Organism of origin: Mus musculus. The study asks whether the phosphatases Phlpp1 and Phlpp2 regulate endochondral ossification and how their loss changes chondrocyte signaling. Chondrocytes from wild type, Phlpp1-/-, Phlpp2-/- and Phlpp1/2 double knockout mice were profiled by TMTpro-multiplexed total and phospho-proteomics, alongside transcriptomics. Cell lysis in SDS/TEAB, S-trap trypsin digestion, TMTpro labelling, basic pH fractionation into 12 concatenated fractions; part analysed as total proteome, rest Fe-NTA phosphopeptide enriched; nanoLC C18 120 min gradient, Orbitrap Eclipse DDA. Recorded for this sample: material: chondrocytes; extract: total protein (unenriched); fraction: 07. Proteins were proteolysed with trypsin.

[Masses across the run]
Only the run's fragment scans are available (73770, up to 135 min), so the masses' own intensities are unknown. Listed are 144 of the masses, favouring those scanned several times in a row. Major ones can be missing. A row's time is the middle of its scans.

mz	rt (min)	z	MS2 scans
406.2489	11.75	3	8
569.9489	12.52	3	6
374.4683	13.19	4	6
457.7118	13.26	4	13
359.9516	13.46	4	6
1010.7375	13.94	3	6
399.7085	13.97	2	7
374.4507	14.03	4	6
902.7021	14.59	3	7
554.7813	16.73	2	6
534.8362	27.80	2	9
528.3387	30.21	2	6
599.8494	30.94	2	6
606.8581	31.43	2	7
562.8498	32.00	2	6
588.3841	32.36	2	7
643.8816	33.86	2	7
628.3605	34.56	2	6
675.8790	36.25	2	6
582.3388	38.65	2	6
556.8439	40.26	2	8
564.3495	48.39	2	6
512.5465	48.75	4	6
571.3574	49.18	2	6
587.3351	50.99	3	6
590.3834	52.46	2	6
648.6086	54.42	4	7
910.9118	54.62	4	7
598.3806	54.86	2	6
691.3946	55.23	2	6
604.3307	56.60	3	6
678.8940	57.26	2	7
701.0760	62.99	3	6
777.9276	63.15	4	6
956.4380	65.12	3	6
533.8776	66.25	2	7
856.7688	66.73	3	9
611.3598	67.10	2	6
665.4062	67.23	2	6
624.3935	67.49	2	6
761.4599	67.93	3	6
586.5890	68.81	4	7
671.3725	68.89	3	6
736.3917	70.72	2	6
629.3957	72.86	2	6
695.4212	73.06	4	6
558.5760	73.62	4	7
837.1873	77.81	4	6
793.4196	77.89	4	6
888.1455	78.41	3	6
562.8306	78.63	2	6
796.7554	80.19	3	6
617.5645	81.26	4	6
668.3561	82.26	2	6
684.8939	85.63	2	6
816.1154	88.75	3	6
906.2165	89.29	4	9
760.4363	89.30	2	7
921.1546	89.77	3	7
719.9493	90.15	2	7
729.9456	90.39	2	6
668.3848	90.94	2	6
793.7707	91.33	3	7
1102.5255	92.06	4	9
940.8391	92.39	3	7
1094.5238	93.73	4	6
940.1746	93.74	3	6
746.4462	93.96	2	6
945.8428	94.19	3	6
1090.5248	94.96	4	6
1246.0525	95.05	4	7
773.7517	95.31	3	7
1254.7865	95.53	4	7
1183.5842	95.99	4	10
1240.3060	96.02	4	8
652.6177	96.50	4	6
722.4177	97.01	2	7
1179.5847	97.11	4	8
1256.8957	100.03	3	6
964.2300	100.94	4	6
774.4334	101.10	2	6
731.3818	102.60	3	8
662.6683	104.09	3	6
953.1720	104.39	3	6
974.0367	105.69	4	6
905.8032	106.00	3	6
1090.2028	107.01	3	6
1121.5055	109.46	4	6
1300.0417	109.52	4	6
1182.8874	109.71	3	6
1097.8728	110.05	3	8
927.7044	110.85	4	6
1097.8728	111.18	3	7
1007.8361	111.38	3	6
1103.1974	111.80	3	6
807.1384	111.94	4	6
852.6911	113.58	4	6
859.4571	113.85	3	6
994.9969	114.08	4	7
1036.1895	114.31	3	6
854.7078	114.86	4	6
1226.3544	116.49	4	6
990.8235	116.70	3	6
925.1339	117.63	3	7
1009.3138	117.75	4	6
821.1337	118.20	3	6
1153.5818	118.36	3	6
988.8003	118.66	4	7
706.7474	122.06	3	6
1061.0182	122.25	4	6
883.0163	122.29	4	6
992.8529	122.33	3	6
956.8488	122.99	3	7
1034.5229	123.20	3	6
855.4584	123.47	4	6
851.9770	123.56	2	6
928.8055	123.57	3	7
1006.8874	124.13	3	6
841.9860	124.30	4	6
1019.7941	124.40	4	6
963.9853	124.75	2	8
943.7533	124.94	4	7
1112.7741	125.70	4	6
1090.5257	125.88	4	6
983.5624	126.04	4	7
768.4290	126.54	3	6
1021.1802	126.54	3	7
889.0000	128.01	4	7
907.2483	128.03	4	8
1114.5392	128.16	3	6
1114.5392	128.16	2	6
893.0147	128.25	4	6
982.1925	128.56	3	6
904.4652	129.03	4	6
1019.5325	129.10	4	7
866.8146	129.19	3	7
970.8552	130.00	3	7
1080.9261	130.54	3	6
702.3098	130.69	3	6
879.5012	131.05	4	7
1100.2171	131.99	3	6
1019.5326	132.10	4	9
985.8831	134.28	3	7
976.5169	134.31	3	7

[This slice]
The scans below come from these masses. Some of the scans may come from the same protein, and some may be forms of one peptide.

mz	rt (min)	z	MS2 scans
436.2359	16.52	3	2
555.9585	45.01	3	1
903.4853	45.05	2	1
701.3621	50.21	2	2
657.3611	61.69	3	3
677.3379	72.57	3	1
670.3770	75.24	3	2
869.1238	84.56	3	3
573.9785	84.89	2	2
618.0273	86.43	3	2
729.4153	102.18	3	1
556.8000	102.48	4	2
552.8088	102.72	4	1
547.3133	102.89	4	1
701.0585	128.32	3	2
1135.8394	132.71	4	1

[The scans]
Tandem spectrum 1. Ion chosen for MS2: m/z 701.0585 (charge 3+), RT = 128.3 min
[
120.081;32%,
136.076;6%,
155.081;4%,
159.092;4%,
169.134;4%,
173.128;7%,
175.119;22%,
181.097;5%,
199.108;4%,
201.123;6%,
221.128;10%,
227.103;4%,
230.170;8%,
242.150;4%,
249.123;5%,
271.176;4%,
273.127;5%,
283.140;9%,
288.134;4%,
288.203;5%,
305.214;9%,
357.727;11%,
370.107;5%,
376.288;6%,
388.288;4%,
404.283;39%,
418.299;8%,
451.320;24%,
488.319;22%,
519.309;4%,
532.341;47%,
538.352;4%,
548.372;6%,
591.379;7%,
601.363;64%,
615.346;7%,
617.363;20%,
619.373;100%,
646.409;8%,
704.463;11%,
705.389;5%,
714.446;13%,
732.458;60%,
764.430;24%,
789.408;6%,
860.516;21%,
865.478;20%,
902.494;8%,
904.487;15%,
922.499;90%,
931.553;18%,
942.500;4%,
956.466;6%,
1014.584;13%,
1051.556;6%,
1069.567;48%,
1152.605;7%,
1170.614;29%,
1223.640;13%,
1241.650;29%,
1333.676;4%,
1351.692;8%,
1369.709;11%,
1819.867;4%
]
First choice: (+304.21)-VQSLQATFGTFESLLR
Chance of being right: 99%
What each peak is:
[
120.081;32% F immonium,
136.076;6% unknown,
155.081;4% unknown,
159.092;4% unknown,
169.134;4% unknown,
173.128;7% int SL-CO,
175.119;22% y1,
181.097;5% unknown,
199.108;4% unknown,
201.123;6% int SL,
221.128;10% int TF-CO,
227.103;4% unknown,
230.170;8% unknown,
242.150;4% int LQ,
249.123;5% int TF,
271.176;4% y2-NH3,
273.127;5% unknown,
283.140;9% unknown,
288.134;4% unknown,
288.203;5% y2,
305.214;9% cleaved tag,
357.727;11% unknown,
370.107;5% unknown,
376.288;6% a1,
388.288;4% unknown,
404.283;39% b1,
418.299;8% unknown,
451.320;24% unknown,
488.319;22% y4,
519.309;4% unknown,
532.341;47% b2,
538.352;4% unknown,
548.372;6% unknown,
591.379;7% a3,
601.363;64% b3-H2O,
615.346;7% unknown,
617.363;20% y5,
619.373;100% b3,
646.409;8% unknown,
704.463;11% a4,
705.389;5% unknown,
714.446;13% b4-H2O,
732.458;60% b4,
764.430;24% y6,
789.408;6% unknown,
860.516;21% b5,
865.478;20% y7,
902.494;8% unknown,
904.487;15% y8-H2O,
922.499;90% y8,
931.553;18% b6,
942.500;4% unknown,
956.466;6% unknown,
1014.584;13% b7-H2O,
1051.556;6% y9-H2O,
1069.567;48% y9,
1152.605;7% y10-H2O,
1170.614;29% y10,
1223.640;13% y11-H2O,
1241.650;29% y11,
1333.676;4% unknown,
1351.692;8% y12-H2O,
1369.709;11% y12,
1819.867;4% unknown
]

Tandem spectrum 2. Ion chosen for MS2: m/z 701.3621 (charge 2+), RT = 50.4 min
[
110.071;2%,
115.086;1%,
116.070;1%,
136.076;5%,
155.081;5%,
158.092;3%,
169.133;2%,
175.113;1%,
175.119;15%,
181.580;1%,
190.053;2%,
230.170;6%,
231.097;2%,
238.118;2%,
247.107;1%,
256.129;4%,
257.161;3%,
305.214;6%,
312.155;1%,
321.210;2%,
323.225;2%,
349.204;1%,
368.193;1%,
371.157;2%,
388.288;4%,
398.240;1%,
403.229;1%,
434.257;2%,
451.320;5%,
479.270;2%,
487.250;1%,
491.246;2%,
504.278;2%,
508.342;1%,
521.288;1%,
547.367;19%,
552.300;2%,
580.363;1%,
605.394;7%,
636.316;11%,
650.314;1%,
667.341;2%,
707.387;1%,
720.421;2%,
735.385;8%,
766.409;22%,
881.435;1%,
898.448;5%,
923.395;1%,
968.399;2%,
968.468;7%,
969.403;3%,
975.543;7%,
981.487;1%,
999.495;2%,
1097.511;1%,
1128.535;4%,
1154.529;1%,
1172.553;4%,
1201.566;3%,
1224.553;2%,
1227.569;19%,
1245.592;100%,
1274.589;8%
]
First choice: (+304.21)-ESDVYTEVR
Chance of being right: 99%
What each peak is:
[
110.071;2% unknown,
115.086;1% unknown,
116.070;1% unknown,
136.076;5% Y immonium,
155.081;5% unknown,
158.092;3% y1-NH3,
169.133;2% unknown,
175.113;1% unknown,
175.119;15% y1,
181.580;1% unknown,
190.053;2% unknown,
230.170;6% unknown,
231.097;2% unknown,
238.118;2% unknown,
247.107;1% unknown,
256.129;4% unknown,
257.161;3% y2-NH3,
305.214;6% cleaved tag,
312.155;1% unknown,
321.210;2% unknown,
323.225;2% unknown,
349.204;1% unknown,
368.193;1% unknown,
371.157;2% unknown,
388.288;4% unknown,
398.240;1% unknown,
403.229;1% y3,
434.257;2% b1,
451.320;5% unknown,
479.270;2% unknown,
487.250;1% y4-NH3,
491.246;2% unknown,
504.278;2% y4,
508.342;1% unknown,
521.288;1% b2,
547.367;19% unknown,
552.300;2% unknown,
580.363;1% unknown,
605.394;7% unknown,
636.316;11% b3,
650.314;1% y5-NH3,
667.341;2% y5,
707.387;1% a4,
720.421;2% unknown,
735.385;8% b4,
766.409;22% y6,
881.435;1% y7,
898.448;5% b5,
923.395;1% unknown,
968.399;2% unknown,
968.468;7% y8,
969.403;3% unknown,
975.543;7% unknown,
981.487;1% b6-H2O,
999.495;2% b6,
1097.511;1% unknown,
1128.535;4% b7,
1154.529;1% unknown,
1172.553;4% unknown,
1201.566;3% unknown,
1224.553;2% unknown,
1227.569;19% unknown,
1245.592;100% unknown,
1274.589;8% unknown
]

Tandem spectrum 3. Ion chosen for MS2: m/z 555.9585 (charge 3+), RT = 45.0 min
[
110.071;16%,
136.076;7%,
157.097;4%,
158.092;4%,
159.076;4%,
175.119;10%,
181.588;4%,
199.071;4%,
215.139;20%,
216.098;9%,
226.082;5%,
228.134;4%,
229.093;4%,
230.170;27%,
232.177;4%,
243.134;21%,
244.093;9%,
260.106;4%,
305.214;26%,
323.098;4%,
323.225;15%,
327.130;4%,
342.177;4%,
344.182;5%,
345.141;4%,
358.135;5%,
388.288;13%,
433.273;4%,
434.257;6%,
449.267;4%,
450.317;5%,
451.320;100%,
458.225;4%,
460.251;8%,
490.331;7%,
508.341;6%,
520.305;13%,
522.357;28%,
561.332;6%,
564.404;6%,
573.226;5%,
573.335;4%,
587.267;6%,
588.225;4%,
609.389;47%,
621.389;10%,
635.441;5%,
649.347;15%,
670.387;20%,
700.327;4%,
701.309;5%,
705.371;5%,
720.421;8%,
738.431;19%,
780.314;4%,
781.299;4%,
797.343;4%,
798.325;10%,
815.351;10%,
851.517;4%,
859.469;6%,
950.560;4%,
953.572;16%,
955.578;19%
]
First choice: IETNENNLESAK(+304.21)
Chance of being right: 99%
What each peak is:
[
110.071;16% unknown,
136.076;7% unknown,
157.097;4% unknown,
158.092;4% unknown,
159.076;4% int SA,
175.119;10% unknown,
181.588;4% unknown,
199.071;4% unknown,
215.139;20% a2,
216.098;9% int TN,
226.082;5% int NE-H2O,
228.134;4% int NL,
229.093;4% int NN,
230.170;27% unknown,
232.177;4% unknown,
243.134;21% b2,
244.093;9% int NE,
260.106;4% unknown,
305.214;26% cleaved tag,
323.098;4% unknown,
323.225;15% unknown,
327.130;4% int ETN-H2O,
342.177;4% int NNL,
344.182;5% b3,
345.141;4% int ETN,
358.135;5% int NEN,
388.288;13% unknown,
433.273;4% unknown,
434.257;6% unknown,
449.267;4% unknown,
450.317;5% unknown,
451.320;100% y1,
458.225;4% b4,
460.251;8% unknown,
490.331;7% unknown,
508.341;6% unknown,
520.305;13% unknown,
522.357;28% y2,
561.332;6% unknown,
564.404;6% unknown,
573.226;5% unknown,
573.335;4% unknown,
587.267;6% b5,
588.225;4% unknown,
609.389;47% y3,
621.389;10% unknown,
635.441;5% unknown,
649.347;15% unknown,
670.387;20% unknown,
700.327;4% unknown,
701.309;5% b6,
705.371;5% unknown,
720.421;8% y4-H2O,
738.431;19% y4,
780.314;4% unknown,
781.299;4% unknown,
797.343;4% b7-H2O,
798.325;10% b7-NH3,
815.351;10% b7,
851.517;4% y5,
859.469;6% unknown,
950.560;4% unknown,
953.572;16% unknown,
955.578;19% unknown
]

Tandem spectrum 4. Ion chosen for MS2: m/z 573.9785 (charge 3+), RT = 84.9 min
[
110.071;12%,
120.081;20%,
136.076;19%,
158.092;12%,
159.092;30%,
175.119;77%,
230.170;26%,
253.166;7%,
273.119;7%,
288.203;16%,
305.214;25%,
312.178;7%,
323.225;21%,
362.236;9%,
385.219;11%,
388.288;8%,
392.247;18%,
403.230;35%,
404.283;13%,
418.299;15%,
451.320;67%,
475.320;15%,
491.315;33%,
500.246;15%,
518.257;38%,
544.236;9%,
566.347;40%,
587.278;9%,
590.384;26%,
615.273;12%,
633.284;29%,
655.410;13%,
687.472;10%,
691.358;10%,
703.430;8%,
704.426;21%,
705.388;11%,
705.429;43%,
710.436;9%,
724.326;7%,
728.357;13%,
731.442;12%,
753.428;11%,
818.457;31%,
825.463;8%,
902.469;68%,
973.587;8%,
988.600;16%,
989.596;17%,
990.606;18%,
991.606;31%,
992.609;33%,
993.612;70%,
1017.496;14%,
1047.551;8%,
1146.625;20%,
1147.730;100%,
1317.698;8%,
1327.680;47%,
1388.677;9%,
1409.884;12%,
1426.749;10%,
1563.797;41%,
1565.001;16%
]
First choice: (+304.21)-GLLDDLRN(+0.98)DLDR
Chance of being right: 99%
What each peak is:
[
110.071;12% unknown,
120.081;20% unknown,
136.076;19% unknown,
158.092;12% y1-NH3,
159.092;30% unknown,
175.119;77% y1,
230.170;26% unknown,
253.166;7% unknown,
273.119;7% y2-NH3,
288.203;16% unknown,
305.214;25% cleaved tag,
312.178;7% unknown,
323.225;21% unknown,
362.236;9% b1,
385.219;11% y3-H2O,
388.288;8% unknown,
392.247;18% unknown,
403.230;35% y3,
404.283;13% unknown,
418.299;15% unknown,
451.320;67% unknown,
475.320;15% b2,
491.315;33% unknown,
500.246;15% y4-H2O,
518.257;38% y4,
544.236;9% unknown,
566.347;40% unknown,
587.278;9% unknown,
590.384;26% unknown,
615.273;12% y5-H2O,
633.284;29% y5,
655.410;13% unknown,
687.472;10% unknown,
691.358;10% unknown,
703.430;8% b4,
704.426;21% unknown,
705.388;11% unknown,
705.429;43% unknown,
710.436;9% unknown,
724.326;7% unknown,
728.357;13% unknown,
731.442;12% unknown,
753.428;11% unknown,
818.457;31% b5,
825.463;8% unknown,
902.469;68% y7,
973.587;8% unknown,
988.600;16% unknown,
989.596;17% unknown,
990.606;18% unknown,
991.606;31% unknown,
992.609;33% unknown,
993.612;70% unknown,
1017.496;14% y8,
1047.551;8% unknown,
1146.625;20% unknown,
1147.730;100% unknown,
1317.698;8% b9,
1327.680;47% unknown,
1388.677;9% unknown,
1409.884;12% unknown,
1426.749;10% unknown,
1563.797;41% unknown,
1565.001;16% unknown
]

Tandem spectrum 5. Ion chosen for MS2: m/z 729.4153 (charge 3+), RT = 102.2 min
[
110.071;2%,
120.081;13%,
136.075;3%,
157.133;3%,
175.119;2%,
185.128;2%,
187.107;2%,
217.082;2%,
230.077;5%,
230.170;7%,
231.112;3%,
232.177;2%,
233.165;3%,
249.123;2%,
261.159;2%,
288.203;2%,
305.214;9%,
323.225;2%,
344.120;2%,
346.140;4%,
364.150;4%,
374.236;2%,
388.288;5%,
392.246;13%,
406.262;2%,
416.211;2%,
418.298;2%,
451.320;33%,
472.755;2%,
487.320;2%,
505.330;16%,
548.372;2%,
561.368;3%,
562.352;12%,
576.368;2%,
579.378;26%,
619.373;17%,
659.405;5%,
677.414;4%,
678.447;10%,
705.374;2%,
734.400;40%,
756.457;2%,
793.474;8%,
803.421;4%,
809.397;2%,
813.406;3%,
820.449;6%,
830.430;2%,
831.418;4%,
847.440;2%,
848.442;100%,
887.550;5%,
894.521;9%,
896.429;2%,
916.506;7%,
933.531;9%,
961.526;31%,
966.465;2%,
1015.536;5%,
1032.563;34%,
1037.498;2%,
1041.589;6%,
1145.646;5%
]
First choice: (+304.21)-SINDNIAIFTDVQK(+304.21)
Chance of being right: 99%
What each peak is:
[
110.071;2% unknown,
120.081;13% F immonium,
136.075;3% unknown,
157.133;3% int IA-CO,
175.119;2% unknown,
185.128;2% int IA,
187.107;2% unknown,
217.082;2% int TD,
230.077;5% int ND,
230.170;7% unknown,
231.112;3% int FT-H2O,
232.177;2% unknown,
233.165;3% int IF-CO,
249.123;2% int FT,
261.159;2% int IF,
288.203;2% unknown,
305.214;9% cleaved tag,
323.225;2% unknown,
344.120;2% int NDN,
346.140;4% int FTD-H2O,
364.150;4% int FTD,
374.236;2% unknown,
388.288;5% unknown,
392.246;13% b1,
406.262;2% unknown,
416.211;2% unknown,
418.298;2% unknown,
451.320;33% y1,
472.755;2% unknown,
487.320;2% b2-H2O,
505.330;16% b2,
548.372;2% unknown,
561.368;3% y2-H2O,
562.352;12% y2-NH3,
576.368;2% unknown,
579.378;26% y2,
619.373;17% b3,
659.405;5% unknown,
677.414;4% unknown,
678.447;10% y3,
705.374;2% unknown,
734.400;40% b4,
756.457;2% unknown,
793.474;8% y4,
803.421;4% unknown,
809.397;2% unknown,
813.406;3% unknown,
820.449;6% a5,
830.430;2% b5-H2O,
831.418;4% b5-NH3,
847.440;2% unknown,
848.442;100% b5,
887.550;5% unknown,
894.521;9% y5,
896.429;2% unknown,
916.506;7% unknown,
933.531;9% a6,
961.526;31% b6,
966.465;2% unknown,
1015.536;5% b7-NH3,
1032.563;34% b7,
1037.498;2% unknown,
1041.589;6% y6,
1145.646;5% b8
]
Another precursor seems to contribute: (+304.21)-TGLTPLMEAASGGYAEVGR, 3+, precursor 728.71. Ions: 175.119 y1 | 576.368 b3 | 677.414 b4 | 887.550 b6 | 966.465 y10 | 1037.498 y11

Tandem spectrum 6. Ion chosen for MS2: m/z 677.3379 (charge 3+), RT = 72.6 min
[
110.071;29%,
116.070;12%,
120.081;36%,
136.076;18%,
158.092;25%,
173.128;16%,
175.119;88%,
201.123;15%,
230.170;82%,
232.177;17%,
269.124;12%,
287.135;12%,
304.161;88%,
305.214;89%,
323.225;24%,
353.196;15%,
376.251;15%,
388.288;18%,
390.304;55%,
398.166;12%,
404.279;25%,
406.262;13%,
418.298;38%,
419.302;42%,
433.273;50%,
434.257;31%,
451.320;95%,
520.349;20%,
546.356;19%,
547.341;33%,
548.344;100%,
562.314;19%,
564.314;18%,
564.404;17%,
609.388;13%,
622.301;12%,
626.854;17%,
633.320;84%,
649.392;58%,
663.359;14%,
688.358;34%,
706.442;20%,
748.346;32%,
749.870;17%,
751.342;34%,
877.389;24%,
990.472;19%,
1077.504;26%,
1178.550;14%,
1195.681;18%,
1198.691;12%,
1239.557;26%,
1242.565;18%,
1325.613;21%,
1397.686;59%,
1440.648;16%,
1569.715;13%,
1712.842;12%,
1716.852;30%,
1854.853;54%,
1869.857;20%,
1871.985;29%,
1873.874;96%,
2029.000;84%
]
First choice: (+304.21)-ERDFTSLEN(+0.98)TVEER
Chance of being right: 99%
What each peak is:
[
110.071;29% unknown,
116.070;12% unknown,
120.081;36% F immonium,
136.076;18% unknown,
158.092;25% y1-NH3,
173.128;16% unknown,
175.119;88% y1,
201.123;15% unknown,
230.170;82% unknown,
232.177;17% unknown,
269.124;12% unknown,
287.135;12% y2-NH3,
304.161;88% y2,
305.214;89% cleaved tag,
323.225;24% unknown,
353.196;15% b3++,
376.251;15% unknown,
388.288;18% unknown,
390.304;55% unknown,
398.166;12% unknown,
404.279;25% unknown,
406.262;13% a1,
418.298;38% unknown,
419.302;42% unknown,
433.273;50% unknown,
434.257;31% b1,
451.320;95% unknown,
520.349;20% unknown,
546.356;19% unknown,
547.341;33% unknown,
548.344;100% unknown,
562.314;19% unknown,
564.314;18% unknown,
564.404;17% unknown,
609.388;13% unknown,
622.301;12% unknown,
626.854;17% unknown,
633.320;84% y5,
649.392;58% unknown,
663.359;14% unknown,
688.358;34% b3-NH3,
706.442;20% unknown,
748.346;32% y6,
749.870;17% b10++,
751.342;34% unknown,
877.389;24% y7,
990.472;19% y8,
1077.504;26% y9,
1178.550;14% y10,
1195.681;18% unknown,
1198.691;12% unknown,
1239.557;26% unknown,
1242.565;18% unknown,
1325.613;21% y11,
1397.686;59% b9,
1440.648;16% y12,
1569.715;13% unknown,
1712.842;12% unknown,
1716.852;30% unknown,
1854.853;54% unknown,
1869.857;20% unknown,
1871.985;29% unknown,
1873.874;96% unknown,
2029.000;84% unknown
]

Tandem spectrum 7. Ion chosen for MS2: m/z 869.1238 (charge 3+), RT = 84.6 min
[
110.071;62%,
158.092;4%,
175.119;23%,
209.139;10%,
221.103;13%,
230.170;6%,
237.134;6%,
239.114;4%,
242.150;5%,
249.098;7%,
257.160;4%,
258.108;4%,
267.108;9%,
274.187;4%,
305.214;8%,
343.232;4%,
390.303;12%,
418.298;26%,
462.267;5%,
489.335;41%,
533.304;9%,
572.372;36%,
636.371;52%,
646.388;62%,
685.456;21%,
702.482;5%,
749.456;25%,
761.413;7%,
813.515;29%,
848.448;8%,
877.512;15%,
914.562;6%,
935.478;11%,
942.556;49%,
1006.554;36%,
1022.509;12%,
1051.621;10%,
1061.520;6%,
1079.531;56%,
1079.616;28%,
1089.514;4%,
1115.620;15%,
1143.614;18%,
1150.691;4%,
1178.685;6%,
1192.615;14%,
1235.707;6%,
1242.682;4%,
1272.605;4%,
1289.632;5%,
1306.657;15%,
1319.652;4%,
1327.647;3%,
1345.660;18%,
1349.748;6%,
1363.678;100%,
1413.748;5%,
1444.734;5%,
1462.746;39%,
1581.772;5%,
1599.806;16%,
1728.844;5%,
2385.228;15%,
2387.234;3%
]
First choice: (+304.21)-LAM(+15.99)LQEHVGNLGSSSDLASTVR
Chance of being right: 99%
What each peak is:
[
110.071;62% H immonium,
158.092;4% y1-NH3,
175.119;23% y1,
209.139;10% int HV-CO,
221.103;13% unknown,
230.170;6% unknown,
237.134;6% int HV,
239.114;4% int EH-CO,
242.150;5% int LQ,
249.098;7% int EH-H2O,
257.160;4% y2-NH3,
258.108;4% int QE,
267.108;9% int EH,
274.187;4% y2,
305.214;8% cleaved tag,
343.232;4% unknown,
390.303;12% a1,
418.298;26% b1,
462.267;5% y4,
489.335;41% b2,
533.304;9% y5,
572.372;36% b3-CH4SO,
636.371;52% b3,
646.388;62% y6,
685.456;21% b4-CH4SO,
702.482;5% unknown,
749.456;25% b4,
761.413;7% y7,
813.515;29% b5-CH4SO,
848.448;8% y8,
877.512;15% b5,
914.562;6% unknown,
935.478;11% y9,
942.556;49% b6-CH4SO,
1006.554;36% b6,
1022.509;12% y10,
1051.621;10% unknown,
1061.520;6% y11-H2O,
1079.531;56% y11,
1079.616;28% b7-CH4SO,
1089.514;4% unknown,
1115.620;15% a7,
1143.614;18% b7,
1150.691;4% unknown,
1178.685;6% b8-CH4SO,
1192.615;14% y12,
1235.707;6% b9-CH4SO,
1242.682;4% b8,
1272.605;4% unknown,
1289.632;5% y13-NH3,
1306.657;15% y13,
1319.652;4% unknown,
1327.647;3% unknown,
1345.660;18% y14-H2O,
1349.748;6% b10-CH4SO,
1363.678;100% y14,
1413.748;5% b10,
1444.734;5% y15-H2O,
1462.746;39% y15,
1581.772;5% unknown,
1599.806;16% y16,
1728.844;5% y17,
2385.228;15% unknown,
2387.234;3% unknown
]

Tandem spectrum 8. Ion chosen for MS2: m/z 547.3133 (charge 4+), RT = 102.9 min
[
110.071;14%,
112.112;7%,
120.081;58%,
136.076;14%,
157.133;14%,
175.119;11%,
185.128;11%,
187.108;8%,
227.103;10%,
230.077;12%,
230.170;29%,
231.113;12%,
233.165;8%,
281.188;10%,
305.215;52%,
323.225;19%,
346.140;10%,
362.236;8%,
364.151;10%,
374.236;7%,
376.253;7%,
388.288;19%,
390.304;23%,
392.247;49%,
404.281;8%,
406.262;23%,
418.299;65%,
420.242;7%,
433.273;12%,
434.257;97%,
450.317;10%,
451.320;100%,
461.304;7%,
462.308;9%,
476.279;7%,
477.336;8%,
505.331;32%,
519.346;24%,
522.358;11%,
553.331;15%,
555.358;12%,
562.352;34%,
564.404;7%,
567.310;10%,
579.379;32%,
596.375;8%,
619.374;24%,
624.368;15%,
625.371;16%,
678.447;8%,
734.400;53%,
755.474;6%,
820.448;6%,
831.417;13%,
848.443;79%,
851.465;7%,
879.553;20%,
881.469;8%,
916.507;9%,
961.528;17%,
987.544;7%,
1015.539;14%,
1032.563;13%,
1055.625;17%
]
Same neutral mass as scan 5, in a different charge state. The peaks in common include scan 5's b3, b4, b5, b6, b7, y1, y2 and y3.
First choice: (+304.21)-SINDNIAIFTDVQK(+304.21)
Chance of being right: 99%
What each peak is:
[
110.071;14% unknown,
112.112;7% unknown,
120.081;58% F immonium,
136.076;14% unknown,
157.133;14% int IA-CO,
175.119;11% unknown,
185.128;11% int IA,
187.108;8% unknown,
227.103;10% unknown,
230.077;12% int ND,
230.170;29% unknown,
231.113;12% unknown,
233.165;8% unknown,
281.188;10% unknown,
305.215;52% cleaved tag,
323.225;19% unknown,
346.140;10% int FTD-H2O,
362.236;8% unknown,
364.151;10% int FTD,
374.236;7% unknown,
376.253;7% unknown,
388.288;19% unknown,
390.304;23% unknown,
392.247;49% b1,
404.281;8% unknown,
406.262;23% unknown,
418.299;65% unknown,
420.242;7% unknown,
433.273;12% unknown,
434.257;97% unknown,
450.317;10% unknown,
451.320;100% y1,
461.304;7% unknown,
462.308;9% unknown,
476.279;7% unknown,
477.336;8% a2,
505.331;32% b2,
519.346;24% unknown,
522.358;11% unknown,
553.331;15% unknown,
555.358;12% unknown,
562.352;34% y2-NH3,
564.404;7% unknown,
567.310;10% unknown,
579.379;32% y2,
596.375;8% unknown,
619.374;24% b3,
624.368;15% unknown,
625.371;16% unknown,
678.447;8% y3,
734.400;53% b4,
755.474;6% unknown,
820.448;6% a5,
831.417;13% b5-NH3,
848.443;79% b5,
851.465;7% unknown,
879.553;20% unknown,
881.469;8% unknown,
916.507;9% unknown,
961.528;17% b6,
987.544;7% unknown,
1015.539;14% b7-NH3,
1032.563;13% b7,
1055.625;17% unknown
]

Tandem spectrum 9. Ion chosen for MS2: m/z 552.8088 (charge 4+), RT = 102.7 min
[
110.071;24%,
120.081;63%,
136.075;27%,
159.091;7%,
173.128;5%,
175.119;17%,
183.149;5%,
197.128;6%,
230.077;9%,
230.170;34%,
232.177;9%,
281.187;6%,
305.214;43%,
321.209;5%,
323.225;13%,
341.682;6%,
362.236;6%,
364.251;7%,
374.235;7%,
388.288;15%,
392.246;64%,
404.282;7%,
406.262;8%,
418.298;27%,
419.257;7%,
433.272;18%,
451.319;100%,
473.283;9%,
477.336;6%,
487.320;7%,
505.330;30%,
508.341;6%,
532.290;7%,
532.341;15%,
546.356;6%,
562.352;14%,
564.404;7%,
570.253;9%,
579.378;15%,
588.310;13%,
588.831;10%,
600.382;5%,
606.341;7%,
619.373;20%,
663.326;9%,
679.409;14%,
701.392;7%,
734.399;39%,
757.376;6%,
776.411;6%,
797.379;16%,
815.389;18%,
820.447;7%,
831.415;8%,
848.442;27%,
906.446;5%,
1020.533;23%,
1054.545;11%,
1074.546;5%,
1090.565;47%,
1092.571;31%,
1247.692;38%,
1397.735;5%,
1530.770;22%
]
Against scan 8, the neutral mass is about 21.98 Da heavier. The peaks in common include scan 8's b1, b2, b3, b4, b5, y1 and y2.
First choice: (+304.21)-SINDNIAIFTDVQK(+304.21) and a sodium ion in place of a proton (+21.982 Da), position not fixed by the fragments
Chance of being right: 90%
What each peak is:
[
110.071;24% unknown,
120.081;63% F immonium,
136.075;27% unknown,
159.091;7% unknown,
173.128;5% unknown,
175.119;17% unknown,
183.149;5% unknown,
197.128;6% unknown,
230.077;9% int ND,
230.170;34% unknown,
232.177;9% unknown,
281.187;6% unknown,
305.214;43% cleaved tag,
321.209;5% unknown,
323.225;13% unknown,
341.682;6% unknown,
362.236;6% unknown,
364.251;7% a1,
374.235;7% unknown,
388.288;15% unknown,
392.246;64% b1,
404.282;7% unknown,
406.262;8% unknown,
418.298;27% unknown,
419.257;7% unknown,
433.272;18% unknown,
451.319;100% y1,
473.283;9% unknown,
477.336;6% a2,
487.320;7% b2-H2O,
505.330;30% b2,
508.341;6% unknown,
532.290;7% y6++,
532.341;15% unknown,
546.356;6% unknown,
562.352;14% y2-NH3,
564.404;7% unknown,
570.253;9% unknown,
579.378;15% y2,
588.310;13% unknown,
588.831;10% y7++,
600.382;5% unknown,
606.341;7% unknown,
619.373;20% b3,
663.326;9% unknown,
679.409;14% unknown,
701.392;7% unknown,
734.399;39% b4,
757.376;6% unknown,
776.411;6% unknown,
797.379;16% unknown,
815.389;18% unknown,
820.447;7% a5,
831.415;8% b5-NH3,
848.442;27% b5,
906.446;5% unknown,
1020.533;23% unknown,
1054.545;11% unknown,
1074.546;5% unknown,
1090.565;47% unknown,
1092.571;31% unknown,
1247.692;38% y8,
1397.735;5% unknown,
1530.770;22% b11
]

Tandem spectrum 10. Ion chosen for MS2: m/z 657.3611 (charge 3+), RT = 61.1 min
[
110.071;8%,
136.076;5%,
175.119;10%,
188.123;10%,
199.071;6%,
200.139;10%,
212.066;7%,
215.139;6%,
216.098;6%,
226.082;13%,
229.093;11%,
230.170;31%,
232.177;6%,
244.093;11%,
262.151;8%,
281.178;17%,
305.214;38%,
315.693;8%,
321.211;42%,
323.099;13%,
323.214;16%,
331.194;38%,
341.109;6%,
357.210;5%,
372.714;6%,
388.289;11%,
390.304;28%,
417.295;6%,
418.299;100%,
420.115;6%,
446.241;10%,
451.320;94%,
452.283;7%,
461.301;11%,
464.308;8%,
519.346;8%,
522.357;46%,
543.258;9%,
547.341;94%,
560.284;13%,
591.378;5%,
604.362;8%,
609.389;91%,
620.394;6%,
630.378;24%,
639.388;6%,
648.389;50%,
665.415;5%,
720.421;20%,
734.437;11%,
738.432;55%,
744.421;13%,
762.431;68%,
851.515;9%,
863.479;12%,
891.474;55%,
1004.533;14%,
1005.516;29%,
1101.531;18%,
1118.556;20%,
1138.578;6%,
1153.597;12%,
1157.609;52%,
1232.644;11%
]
Compared with scan 3, the neutral mass is about 304.21 Da heavier. Shared peaks include scan 3's y1, y2, y3, y4 and y5. Shifted by that mass: that scan's b2 to 547.341, b3 to 648.389, b4 to 762.431, b5 to 891.474, b6 to 1005.516.
First choice: (+304.21)-IETNENNLESAK(+304.21)
Chance of being right: 99%
What each peak is:
[
110.071;8% unknown,
136.076;5% unknown,
175.119;10% unknown,
188.123;10% unknown,
199.071;6% unknown,
200.139;10% unknown,
212.066;7% unknown,
215.139;6% unknown,
216.098;6% int TN,
226.082;13% int NE-H2O,
229.093;11% int NN,
230.170;31% unknown,
232.177;6% unknown,
244.093;11% int NE,
262.151;8% unknown,
281.178;17% unknown,
305.214;38% cleaved tag,
315.693;8% unknown,
321.211;42% unknown,
323.099;13% unknown,
323.214;16% unknown,
331.194;38% unknown,
341.109;6% unknown,
357.210;5% unknown,
372.714;6% unknown,
388.289;11% unknown,
390.304;28% a1,
417.295;6% unknown,
418.299;100% b1,
420.115;6% unknown,
446.241;10% unknown,
451.320;94% y1,
452.283;7% unknown,
461.301;11% unknown,
464.308;8% unknown,
519.346;8% a2,
522.357;46% y2,
543.258;9% unknown,
547.341;94% b2,
560.284;13% unknown,
591.378;5% y3-H2O,
604.362;8% unknown,
609.389;91% y3,
620.394;6% a3,
630.378;24% b3-H2O,
639.388;6% unknown,
648.389;50% b3,
665.415;5% unknown,
720.421;20% y4-H2O,
734.437;11% a4,
738.432;55% y4,
744.421;13% b4-H2O,
762.431;68% b4,
851.515;9% y5,
863.479;12% a5,
891.474;55% b5,
1004.533;14% unknown,
1005.516;29% b6,
1101.531;18% unknown,
1118.556;20% unknown,
1138.578;6% unknown,
1153.597;12% unknown,
1157.609;52% unknown,
1232.644;11% b8
]

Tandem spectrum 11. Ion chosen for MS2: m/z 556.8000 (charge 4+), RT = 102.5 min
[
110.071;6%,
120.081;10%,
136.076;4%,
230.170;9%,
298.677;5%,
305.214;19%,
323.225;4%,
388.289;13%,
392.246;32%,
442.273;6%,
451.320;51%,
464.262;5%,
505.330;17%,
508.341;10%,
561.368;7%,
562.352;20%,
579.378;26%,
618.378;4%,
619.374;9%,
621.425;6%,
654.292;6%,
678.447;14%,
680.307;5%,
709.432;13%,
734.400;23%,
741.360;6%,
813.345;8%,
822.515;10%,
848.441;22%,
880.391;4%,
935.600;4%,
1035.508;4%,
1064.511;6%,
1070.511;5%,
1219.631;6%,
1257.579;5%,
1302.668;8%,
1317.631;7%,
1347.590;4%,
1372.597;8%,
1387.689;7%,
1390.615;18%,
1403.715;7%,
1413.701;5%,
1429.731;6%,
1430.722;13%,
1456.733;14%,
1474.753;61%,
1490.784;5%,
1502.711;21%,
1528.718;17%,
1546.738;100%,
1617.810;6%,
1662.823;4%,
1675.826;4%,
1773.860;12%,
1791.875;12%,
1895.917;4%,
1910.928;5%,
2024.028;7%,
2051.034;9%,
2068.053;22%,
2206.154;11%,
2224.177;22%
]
Compared with scan 8, the neutral mass is about 37.95 Da heavier. The peaks in common include that scan's b1, b2, b3, b4, b5, y1, y2 and y3.
First choice: (+304.21)-SINDNIAIFTDVQK(+304.21) with a calcium ion in place of two protons (+37.947 Da) (unlocalised)
Chance of being right: 90%
What each peak is:
[
110.071;6% unknown,
120.081;10% F immonium,
136.076;4% unknown,
230.170;9% unknown,
298.677;5% unknown,
305.214;19% cleaved tag,
323.225;4% unknown,
388.289;13% unknown,
392.246;32% b1,
442.273;6% unknown,
451.320;51% y1,
464.262;5% unknown,
505.330;17% b2,
508.341;10% unknown,
561.368;7% y2-H2O,
562.352;20% y2-NH3,
579.378;26% y2,
618.378;4% unknown,
619.374;9% b3,
621.425;6% unknown,
654.292;6% unknown,
678.447;14% y3,
680.307;5% unknown,
709.432;13% unknown,
734.400;23% b4,
741.360;6% unknown,
813.345;8% unknown,
822.515;10% unknown,
848.441;22% b5,
880.391;4% unknown,
935.600;4% unknown,
1035.508;4% unknown,
1064.511;6% unknown,
1070.511;5% unknown,
1219.631;6% unknown,
1257.579;5% unknown,
1302.668;8% unknown,
1317.631;7% unknown,
1347.590;4% unknown,
1372.597;8% unknown,
1387.689;7% unknown,
1390.615;18% unknown,
1403.715;7% unknown,
1413.701;5% unknown,
1429.731;6% unknown,
1430.722;13% unknown,
1456.733;14% unknown,
1474.753;61% unknown,
1490.784;5% y10,
1502.711;21% unknown,
1528.718;17% b11-H2O,
1546.738;100% b11,
1617.810;6% unknown,
1662.823;4% unknown,
1675.826;4% unknown,
1773.860;12% b13,
1791.875;12% unknown,
1895.917;4% unknown,
1910.928;5% unknown,
2024.028;7% unknown,
2051.034;9% unknown,
2068.053;22% unknown,
2206.154;11% unknown,
2224.177;22% parent
]

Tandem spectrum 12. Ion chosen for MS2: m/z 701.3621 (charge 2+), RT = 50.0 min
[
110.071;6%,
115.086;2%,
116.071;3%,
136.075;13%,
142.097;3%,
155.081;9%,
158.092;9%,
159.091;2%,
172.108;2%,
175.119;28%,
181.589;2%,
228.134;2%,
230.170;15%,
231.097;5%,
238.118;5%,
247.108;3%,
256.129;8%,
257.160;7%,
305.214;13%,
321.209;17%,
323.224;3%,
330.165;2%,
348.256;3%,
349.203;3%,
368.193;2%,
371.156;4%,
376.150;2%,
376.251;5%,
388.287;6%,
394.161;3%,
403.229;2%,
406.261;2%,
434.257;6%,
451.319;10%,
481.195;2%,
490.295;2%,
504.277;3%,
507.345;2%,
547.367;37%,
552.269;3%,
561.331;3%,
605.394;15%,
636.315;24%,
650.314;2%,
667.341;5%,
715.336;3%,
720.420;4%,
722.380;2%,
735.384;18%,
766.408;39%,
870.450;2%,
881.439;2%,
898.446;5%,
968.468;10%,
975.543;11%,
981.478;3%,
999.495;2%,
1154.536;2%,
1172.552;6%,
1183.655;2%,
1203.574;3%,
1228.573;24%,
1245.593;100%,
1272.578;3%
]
The same precursor as scan 2 and at about the same time. Shared peaks include scan 2's b6, y1, y3, y4, y5, y6, y7 and y8.
First choice: (+304.21)-ESDVYTEVR
Chance of being right: 99%
What each peak is:
[
110.071;6% unknown,
115.086;2% unknown,
116.071;3% unknown,
136.075;13% Y immonium,
142.097;3% unknown,
155.081;9% unknown,
158.092;9% y1-NH3,
159.091;2% unknown,
172.108;2% unknown,
175.119;28% y1,
181.589;2% unknown,
228.134;2% unknown,
230.170;15% unknown,
231.097;5% unknown,
238.118;5% unknown,
247.108;3% unknown,
256.129;8% unknown,
257.160;7% y2-NH3,
305.214;13% cleaved tag,
321.209;17% unknown,
323.224;3% unknown,
330.165;2% int TEV,
348.256;3% unknown,
349.203;3% unknown,
368.193;2% unknown,
371.156;4% unknown,
376.150;2% int YTE-H2O,
376.251;5% unknown,
388.287;6% unknown,
394.161;3% int YTE,
403.229;2% y3,
406.261;2% a1,
434.257;6% b1,
451.319;10% unknown,
481.195;2% unknown,
490.295;2% unknown,
504.277;3% y4,
507.345;2% unknown,
547.367;37% unknown,
552.269;3% unknown,
561.331;3% unknown,
605.394;15% unknown,
636.315;24% b3,
650.314;2% y5-NH3,
667.341;5% y5,
715.336;3% unknown,
720.420;4% unknown,
722.380;2% unknown,
735.384;18% b4,
766.408;39% y6,
870.450;2% a5,
881.439;2% y7,
898.446;5% b5,
968.468;10% y8,
975.543;11% unknown,
981.478;3% b6-H2O,
999.495;2% b6,
1154.536;2% unknown,
1172.552;6% unknown,
1183.655;2% unknown,
1203.574;3% unknown,
1228.573;24% unknown,
1245.593;100% unknown,
1272.578;3% unknown
]

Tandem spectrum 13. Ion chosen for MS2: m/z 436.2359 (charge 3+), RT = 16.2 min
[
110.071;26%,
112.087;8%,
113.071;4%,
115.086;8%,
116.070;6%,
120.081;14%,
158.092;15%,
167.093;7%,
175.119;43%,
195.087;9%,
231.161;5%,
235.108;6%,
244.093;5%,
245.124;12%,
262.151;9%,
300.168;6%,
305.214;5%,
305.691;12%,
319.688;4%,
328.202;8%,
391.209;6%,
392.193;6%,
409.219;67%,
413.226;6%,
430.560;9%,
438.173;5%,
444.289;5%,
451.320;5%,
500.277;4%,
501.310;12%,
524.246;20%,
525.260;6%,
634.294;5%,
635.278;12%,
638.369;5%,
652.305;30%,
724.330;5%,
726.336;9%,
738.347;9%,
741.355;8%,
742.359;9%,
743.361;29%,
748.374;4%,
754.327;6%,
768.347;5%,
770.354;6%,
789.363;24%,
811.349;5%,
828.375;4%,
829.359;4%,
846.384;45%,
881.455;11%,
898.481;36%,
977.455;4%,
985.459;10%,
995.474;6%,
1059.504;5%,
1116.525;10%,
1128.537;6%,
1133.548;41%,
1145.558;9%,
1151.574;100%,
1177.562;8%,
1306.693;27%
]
First choice: (+304.21)-RGHQDFSR
Chance of being right: 99%
What each peak is:
[
110.071;26% H immonium,
112.087;8% R-NH3 immonium,
113.071;4% unknown,
115.086;8% unknown,
116.070;6% unknown,
120.081;14% F immonium,
158.092;15% y1-NH3,
167.093;7% int GH-CO,
175.119;43% y1,
195.087;9% int GH,
231.161;5% b1++,
235.108;6% int FS,
244.093;5% int QD,
245.124;12% y2-NH3,
262.151;9% y2,
300.168;6% unknown,
305.214;5% cleaved tag,
305.691;12% unknown,
319.688;4% b3-NH3++,
328.202;8% b3++,
391.209;6% y3-H2O,
392.193;6% y3-NH3,
409.219;67% y3,
413.226;6% unknown,
430.560;9% parent-NH3+++,
438.173;5% int GHQD,
444.289;5% unknown,
451.320;5% unknown,
500.277;4% unknown,
501.310;12% b2-NH3,
524.246;20% y4,
525.260;6% unknown,
634.294;5% y5-H2O,
635.278;12% y5-NH3,
638.369;5% b3-NH3,
652.305;30% y5,
724.330;5% unknown,
726.336;9% unknown,
738.347;9% unknown,
741.355;8% unknown,
742.359;9% unknown,
743.361;29% unknown,
748.374;4% unknown,
754.327;6% unknown,
768.347;5% unknown,
770.354;6% unknown,
789.363;24% y6,
811.349;5% unknown,
828.375;4% y7-H2O,
829.359;4% y7-NH3,
846.384;45% y7,
881.455;11% b5-NH3,
898.481;36% b5,
977.455;4% unknown,
985.459;10% unknown,
995.474;6% unknown,
1059.504;5% unknown,
1116.525;10% unknown,
1128.537;6% unknown,
1133.548;41% unknown,
1145.558;9% unknown,
1151.574;100% unknown,
1177.562;8% unknown,
1306.693;27% parent
]

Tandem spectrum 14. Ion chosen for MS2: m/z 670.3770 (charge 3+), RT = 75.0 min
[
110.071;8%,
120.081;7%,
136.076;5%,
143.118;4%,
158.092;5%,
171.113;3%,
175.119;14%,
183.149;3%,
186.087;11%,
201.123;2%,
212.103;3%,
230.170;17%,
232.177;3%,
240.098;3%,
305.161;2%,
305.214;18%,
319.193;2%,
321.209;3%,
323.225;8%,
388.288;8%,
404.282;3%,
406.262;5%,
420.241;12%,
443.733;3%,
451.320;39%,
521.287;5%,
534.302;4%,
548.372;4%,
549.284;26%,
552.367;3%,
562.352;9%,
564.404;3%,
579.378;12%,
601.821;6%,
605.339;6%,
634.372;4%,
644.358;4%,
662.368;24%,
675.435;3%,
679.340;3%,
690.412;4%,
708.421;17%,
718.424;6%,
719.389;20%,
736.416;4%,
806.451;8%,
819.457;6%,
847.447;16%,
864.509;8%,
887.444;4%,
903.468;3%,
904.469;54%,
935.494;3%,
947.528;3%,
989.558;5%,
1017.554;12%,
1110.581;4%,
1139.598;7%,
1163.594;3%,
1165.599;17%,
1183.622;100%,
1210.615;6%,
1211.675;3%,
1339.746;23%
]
First choice: (+304.21)-DELGQGLQGVEQK(+304.21)
Chance of being right: 99%
What each peak is:
[
110.071;8% unknown,
120.081;7% unknown,
136.076;5% unknown,
143.118;4% int LG-CO,
158.092;5% int GQ-CO,
171.113;3% int LG,
175.119;14% unknown,
183.149;3% unknown,
186.087;11% int GQ,
201.123;2% unknown,
212.103;3% unknown,
230.170;17% unknown,
232.177;3% unknown,
240.098;3% unknown,
305.161;2% unknown,
305.214;18% cleaved tag,
319.193;2% unknown,
321.209;3% unknown,
323.225;8% unknown,
388.288;8% unknown,
404.282;3% unknown,
406.262;5% unknown,
420.241;12% b1,
443.733;3% unknown,
451.320;39% y1,
521.287;5% a2,
534.302;4% unknown,
548.372;4% unknown,
549.284;26% b2,
552.367;3% unknown,
562.352;9% y2-NH3,
564.404;3% unknown,
579.378;12% y2,
601.821;6% unknown,
605.339;6% unknown,
634.372;4% a3,
644.358;4% b3-H2O,
662.368;24% b3,
675.435;3% unknown,
679.340;3% unknown,
690.412;4% y3-H2O,
708.421;17% y3,
718.424;6% unknown,
719.389;20% b4,
736.416;4% unknown,
806.451;8% unknown,
819.457;6% a5,
847.447;16% b5,
864.509;8% y5,
887.444;4% b6-NH3,
903.468;3% unknown,
904.469;54% b6,
935.494;3% unknown,
947.528;3% unknown,
989.558;5% a7,
1017.554;12% b7,
1110.581;4% unknown,
1139.598;7% unknown,
1163.594;3% unknown,
1165.599;17% unknown,
1183.622;100% unknown,
1210.615;6% unknown,
1211.675;3% unknown,
1339.746;23% unknown
]

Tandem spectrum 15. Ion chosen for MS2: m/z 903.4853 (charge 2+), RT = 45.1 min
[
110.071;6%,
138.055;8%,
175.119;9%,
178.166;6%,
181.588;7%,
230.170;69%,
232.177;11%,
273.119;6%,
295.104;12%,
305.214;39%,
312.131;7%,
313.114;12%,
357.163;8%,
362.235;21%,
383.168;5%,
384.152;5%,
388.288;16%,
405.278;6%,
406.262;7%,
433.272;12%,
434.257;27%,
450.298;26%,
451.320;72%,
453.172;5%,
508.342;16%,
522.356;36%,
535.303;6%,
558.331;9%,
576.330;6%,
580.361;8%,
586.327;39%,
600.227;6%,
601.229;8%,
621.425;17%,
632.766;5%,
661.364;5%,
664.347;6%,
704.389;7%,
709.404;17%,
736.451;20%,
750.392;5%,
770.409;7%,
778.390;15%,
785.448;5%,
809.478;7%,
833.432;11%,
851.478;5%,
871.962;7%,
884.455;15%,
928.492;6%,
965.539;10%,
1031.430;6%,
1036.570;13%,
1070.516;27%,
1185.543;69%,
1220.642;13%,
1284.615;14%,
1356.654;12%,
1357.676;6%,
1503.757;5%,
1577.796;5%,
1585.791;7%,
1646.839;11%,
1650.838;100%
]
First choice: (+304.21)-GAH(+15.99)PSGGADDVAK(+304.21)
Chance of being right: 75%
What each peak is:
[
110.071;6% H immonium,
138.055;8% unknown,
175.119;9% unknown,
178.166;6% unknown,
181.588;7% unknown,
230.170;69% unknown,
232.177;11% unknown,
273.119;6% int SGGA,
295.104;12% unknown,
305.214;39% cleaved tag,
312.131;7% unknown,
313.114;12% unknown,
357.163;8% unknown,
362.235;21% b1,
383.168;5% unknown,
384.152;5% unknown,
388.288;16% unknown,
405.278;6% a2,
406.262;7% unknown,
433.272;12% b2,
434.257;27% unknown,
450.298;26% unknown,
451.320;72% y1,
453.172;5% unknown,
508.342;16% unknown,
522.356;36% y2,
535.303;6% unknown,
558.331;9% a3,
576.330;6% unknown,
580.361;8% unknown,
586.327;39% b3,
600.227;6% unknown,
601.229;8% unknown,
621.425;17% y3,
632.766;5% unknown,
661.364;5% unknown,
664.347;6% unknown,
704.389;7% unknown,
709.404;17% unknown,
736.451;20% y4,
750.392;5% unknown,
770.409;7% b5,
778.390;15% unknown,
785.448;5% unknown,
809.478;7% unknown,
833.432;11% unknown,
851.478;5% y5,
871.962;7% unknown,
884.455;15% b7,
928.492;6% unknown,
965.539;10% unknown,
1031.430;6% unknown,
1036.570;13% unknown,
1070.516;27% b9,
1185.543;69% b10,
1220.642;13% y10,
1284.615;14% b11,
1356.654;12% unknown,
1357.676;6% unknown,
1503.757;5% unknown,
1577.796;5% unknown,
1585.791;7% unknown,
1646.839;11% unknown,
1650.838;100% unknown
]

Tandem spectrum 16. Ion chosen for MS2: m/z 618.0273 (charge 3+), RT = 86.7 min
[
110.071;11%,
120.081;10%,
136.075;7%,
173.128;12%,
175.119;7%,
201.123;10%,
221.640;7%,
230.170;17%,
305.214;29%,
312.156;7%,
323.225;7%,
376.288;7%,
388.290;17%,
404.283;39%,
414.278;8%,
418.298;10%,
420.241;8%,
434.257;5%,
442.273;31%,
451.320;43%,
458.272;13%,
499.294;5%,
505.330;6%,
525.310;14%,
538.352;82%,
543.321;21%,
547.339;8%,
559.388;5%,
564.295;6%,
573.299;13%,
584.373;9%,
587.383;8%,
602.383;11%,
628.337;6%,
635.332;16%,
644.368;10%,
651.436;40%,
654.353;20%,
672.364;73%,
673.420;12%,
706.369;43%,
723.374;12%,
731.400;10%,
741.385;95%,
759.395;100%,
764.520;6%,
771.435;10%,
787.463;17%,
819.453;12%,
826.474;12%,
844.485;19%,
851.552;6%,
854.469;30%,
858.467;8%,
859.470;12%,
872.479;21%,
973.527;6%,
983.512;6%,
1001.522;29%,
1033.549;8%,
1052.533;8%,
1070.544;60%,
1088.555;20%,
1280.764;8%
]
First choice: (+304.21)-HTESLESLLSK(+304.21)
Chance of being right: 99%
What each peak is:
[
110.071;11% H immonium,
120.081;10% unknown,
136.075;7% unknown,
173.128;12% int SL-CO,
175.119;7% unknown,
201.123;10% int SL,
221.640;7% b1++,
230.170;17% unknown,
305.214;29% cleaved tag,
312.156;7% unknown,
323.225;7% unknown,
376.288;7% unknown,
388.290;17% unknown,
404.283;39% unknown,
414.278;8% a1,
418.298;10% unknown,
420.241;8% unknown,
434.257;5% unknown,
442.273;31% b1,
451.320;43% y1,
458.272;13% unknown,
499.294;5% unknown,
505.330;6% unknown,
525.310;14% b2-H2O,
538.352;82% y2,
543.321;21% b2,
547.339;8% y7++,
559.388;5% unknown,
564.295;6% unknown,
573.299;13% unknown,
584.373;9% unknown,
587.383;8% unknown,
602.383;11% unknown,
628.337;6% unknown,
635.332;16% unknown,
644.368;10% a3,
651.436;40% y3,
654.353;20% b3-H2O,
672.364;73% b3,
673.420;12% unknown,
706.369;43% unknown,
723.374;12% unknown,
731.400;10% a4,
741.385;95% b4-H2O,
759.395;100% b4,
764.520;6% y4,
771.435;10% unknown,
787.463;17% unknown,
819.453;12% unknown,
826.474;12% unknown,
844.485;19% a5,
851.552;6% y5,
854.469;30% b5-H2O,
858.467;8% unknown,
859.470;12% unknown,
872.479;21% b5,
973.527;6% a6,
983.512;6% b6-H2O,
1001.522;29% b6,
1033.549;8% unknown,
1052.533;8% unknown,
1070.544;60% b7-H2O,
1088.555;20% b7,
1280.764;8% unknown
]

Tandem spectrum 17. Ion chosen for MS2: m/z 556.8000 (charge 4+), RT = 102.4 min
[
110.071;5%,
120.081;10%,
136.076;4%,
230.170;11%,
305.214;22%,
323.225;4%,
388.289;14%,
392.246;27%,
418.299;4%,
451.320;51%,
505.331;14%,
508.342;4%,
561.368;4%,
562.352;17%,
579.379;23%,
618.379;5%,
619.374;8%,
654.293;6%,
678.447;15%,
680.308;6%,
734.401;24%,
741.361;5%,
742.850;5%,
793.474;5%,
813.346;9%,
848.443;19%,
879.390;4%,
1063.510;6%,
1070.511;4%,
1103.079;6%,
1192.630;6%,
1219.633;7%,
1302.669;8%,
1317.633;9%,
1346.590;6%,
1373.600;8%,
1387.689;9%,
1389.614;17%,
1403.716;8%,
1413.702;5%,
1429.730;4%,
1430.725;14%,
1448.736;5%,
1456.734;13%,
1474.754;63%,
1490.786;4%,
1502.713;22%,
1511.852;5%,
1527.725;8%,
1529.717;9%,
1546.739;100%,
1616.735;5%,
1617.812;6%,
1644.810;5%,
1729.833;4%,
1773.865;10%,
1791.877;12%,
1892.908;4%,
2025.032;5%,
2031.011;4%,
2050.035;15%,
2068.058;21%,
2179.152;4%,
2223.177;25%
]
Same precursor as scan 11 and at about the same time. The peaks in common include that scan's b4, b5, b11, b13, y1, y2, y3 and y10.
First choice: (+304.21)-SINDNIAIFTDVQK(+304.21), carrying a calcium ion in place of two protons (+37.947 Da) at an undetermined site
Chance of being right: 90%
What each peak is:
[
110.071;5% unknown,
120.081;10% F immonium,
136.076;4% unknown,
230.170;11% unknown,
305.214;22% cleaved tag,
323.225;4% unknown,
388.289;14% unknown,
392.246;27% b1,
418.299;4% unknown,
451.320;51% y1,
505.331;14% b2,
508.342;4% unknown,
561.368;4% y2-H2O,
562.352;17% y2-NH3,
579.379;23% y2,
618.379;5% unknown,
619.374;8% b3,
654.293;6% unknown,
678.447;15% y3,
680.308;6% unknown,
734.401;24% b4,
741.361;5% unknown,
742.850;5% unknown,
793.474;5% unknown,
813.346;9% unknown,
848.443;19% b5,
879.390;4% unknown,
1063.510;6% unknown,
1070.511;4% unknown,
1103.079;6% unknown,
1192.630;6% y7,
1219.633;7% unknown,
1302.669;8% unknown,
1317.633;9% unknown,
1346.590;6% unknown,
1373.600;8% unknown,
1387.689;9% unknown,
1389.614;17% unknown,
1403.716;8% unknown,
1413.702;5% unknown,
1429.730;4% unknown,
1430.725;14% unknown,
1448.736;5% unknown,
1456.734;13% unknown,
1474.754;63% unknown,
1490.786;4% y10,
1502.713;22% unknown,
1511.852;5% unknown,
1527.725;8% unknown,
1529.717;9% b11-NH3,
1546.739;100% b11,
1616.735;5% unknown,
1617.812;6% unknown,
1644.810;5% unknown,
1729.833;4% unknown,
1773.865;10% b13,
1791.877;12% unknown,
1892.908;4% unknown,
2025.032;5% unknown,
2031.011;4% unknown,
2050.035;15% unknown,
2068.058;21% unknown,
2179.152;4% unknown,
2223.177;25% unknown
]

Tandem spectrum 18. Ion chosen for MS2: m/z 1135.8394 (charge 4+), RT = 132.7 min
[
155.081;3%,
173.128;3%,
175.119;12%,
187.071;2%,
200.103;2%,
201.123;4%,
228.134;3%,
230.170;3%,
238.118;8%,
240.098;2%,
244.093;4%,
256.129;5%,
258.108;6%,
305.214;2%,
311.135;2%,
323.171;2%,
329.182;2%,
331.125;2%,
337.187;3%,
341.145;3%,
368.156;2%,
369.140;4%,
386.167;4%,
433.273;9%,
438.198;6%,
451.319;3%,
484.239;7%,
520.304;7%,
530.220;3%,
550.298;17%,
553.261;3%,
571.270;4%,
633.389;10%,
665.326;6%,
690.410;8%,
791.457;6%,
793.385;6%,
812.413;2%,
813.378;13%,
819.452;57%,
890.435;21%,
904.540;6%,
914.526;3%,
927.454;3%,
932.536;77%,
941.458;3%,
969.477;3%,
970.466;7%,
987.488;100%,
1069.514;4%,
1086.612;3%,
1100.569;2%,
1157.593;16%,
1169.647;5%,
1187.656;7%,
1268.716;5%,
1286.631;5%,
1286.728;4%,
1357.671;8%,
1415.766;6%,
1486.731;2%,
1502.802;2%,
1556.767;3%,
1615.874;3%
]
First choice: (+304.21)-QSLGELPGTVESLQEQVLSLLSQDQAQAEGLPPQDFLDR
Chance of being right: 99%
What each peak is:
[
155.081;3% int PG,
173.128;3% int SL-CO,
175.119;12% y1,
187.071;2% int GE,
200.103;2% int QA,
201.123;4% int SL,
228.134;3% int QV,
230.170;3% unknown,
238.118;8% int PGT-H2O,
240.098;2% int QE-H2O,
244.093;4% int QD,
256.129;5% int PGT,
258.108;6% int QE,
305.214;2% cleaved tag,
311.135;2% unknown,
323.171;2% int PPQ,
329.182;2% int SLQ,
331.125;2% int SQD,
337.187;3% unknown,
341.145;3% int PQD,
368.156;2% int QEQ-H2O,
369.140;4% unknown,
386.167;4% int QEQ,
433.273;9% b1,
438.198;6% int PPQD,
451.319;3% unknown,
484.239;7% int PGTVE,
520.304;7% b2,
530.220;3% unknown,
550.298;17% y4,
553.261;3% unknown,
571.270;4% int PGTVES,
633.389;10% b3,
665.326;6% y5,
690.410;8% b4,
791.457;6% a5,
793.385;6% y6,
812.413;2% unknown,
813.378;13% unknown,
819.452;57% b5,
890.435;21% y7,
904.540;6% a6,
914.526;3% b6-H2O,
927.454;3% unknown,
932.536;77% b6,
941.458;3% unknown,
969.477;3% y8-H2O,
970.466;7% y8-NH3,
987.488;100% y8,
1069.514;4% unknown,
1086.612;3% b8,
1100.569;2% y9,
1157.593;16% y10,
1169.647;5% b9-H2O,
1187.656;7% b9,
1268.716;5% b10-H2O,
1286.631;5% y11,
1286.728;4% b10,
1357.671;8% y12,
1415.766;6% b11,
1486.731;2% unknown,
1502.802;2% b12,
1556.767;3% y14,
1615.874;3% b13
]

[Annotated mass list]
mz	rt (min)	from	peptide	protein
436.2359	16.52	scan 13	(+304.21)-RGHQDFSR	Ckap4
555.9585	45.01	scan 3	IETNENNLESAK(+304.21)	Ckap4
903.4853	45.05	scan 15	(+304.21)-GAH(+15.99)PSGGADDVAK(+304.21) (uncertain)	Ckap4, if the peptide is right
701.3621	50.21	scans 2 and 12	(+304.21)-ESDVYTEVR	Ckap4
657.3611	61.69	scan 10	(+304.21)-IETNENNLESAK(+304.21)	Ckap4
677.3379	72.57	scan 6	(+304.21)-ERDFTSLEN(+0.98)TVEER	Ckap4
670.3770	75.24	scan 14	(+304.21)-DELGQGLQGVEQK(+304.21)	Ckap4
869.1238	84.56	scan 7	(+304.21)-LAM(+15.99)LQEHVGNLGSSSDLASTVR	Ckap4
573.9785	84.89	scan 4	(+304.21)-GLLDDLRN(+0.98)DLDR	Ckap4
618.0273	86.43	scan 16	(+304.21)-HTESLESLLSK(+304.21)	Ckap4
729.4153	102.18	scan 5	(+304.21)-SINDNIAIFTDVQK(+304.21)	Ckap4
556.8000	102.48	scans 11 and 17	(+304.21)-SINDNIAIFTDVQK(+304.21) with a calcium ion in place of two protons (+37.947 Da) (unlocalised)	Ckap4
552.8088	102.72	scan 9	(+304.21)-SINDNIAIFTDVQK(+304.21) and a sodium ion in place of a proton (+21.982 Da), position not fixed by the fragments	Ckap4
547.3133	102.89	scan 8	(+304.21)-SINDNIAIFTDVQK(+304.21)	Ckap4
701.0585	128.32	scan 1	(+304.21)-VQSLQATFGTFESLLR	Ckap4
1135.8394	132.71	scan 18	(+304.21)-QSLGELPGTVESLQEQVLSLLSQDQAQAEGLPPQDFLDR	Ckap4

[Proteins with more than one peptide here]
- Scans 1, 2, 3, 4, 5, 6, 7, 8, 9, 10, 11, 12, 13, 14, 16, 17 and 18: 11 peptides of Cytoskeleton-associated protein 4 (Ckap4, Q8BMK4). These scans cover residues 118-125, 128-156, 206-219, 226-239, 298-306, 410-420, 428-449, 467-505 and 540-563 of its 575 residues. Scan 15 may belong here too.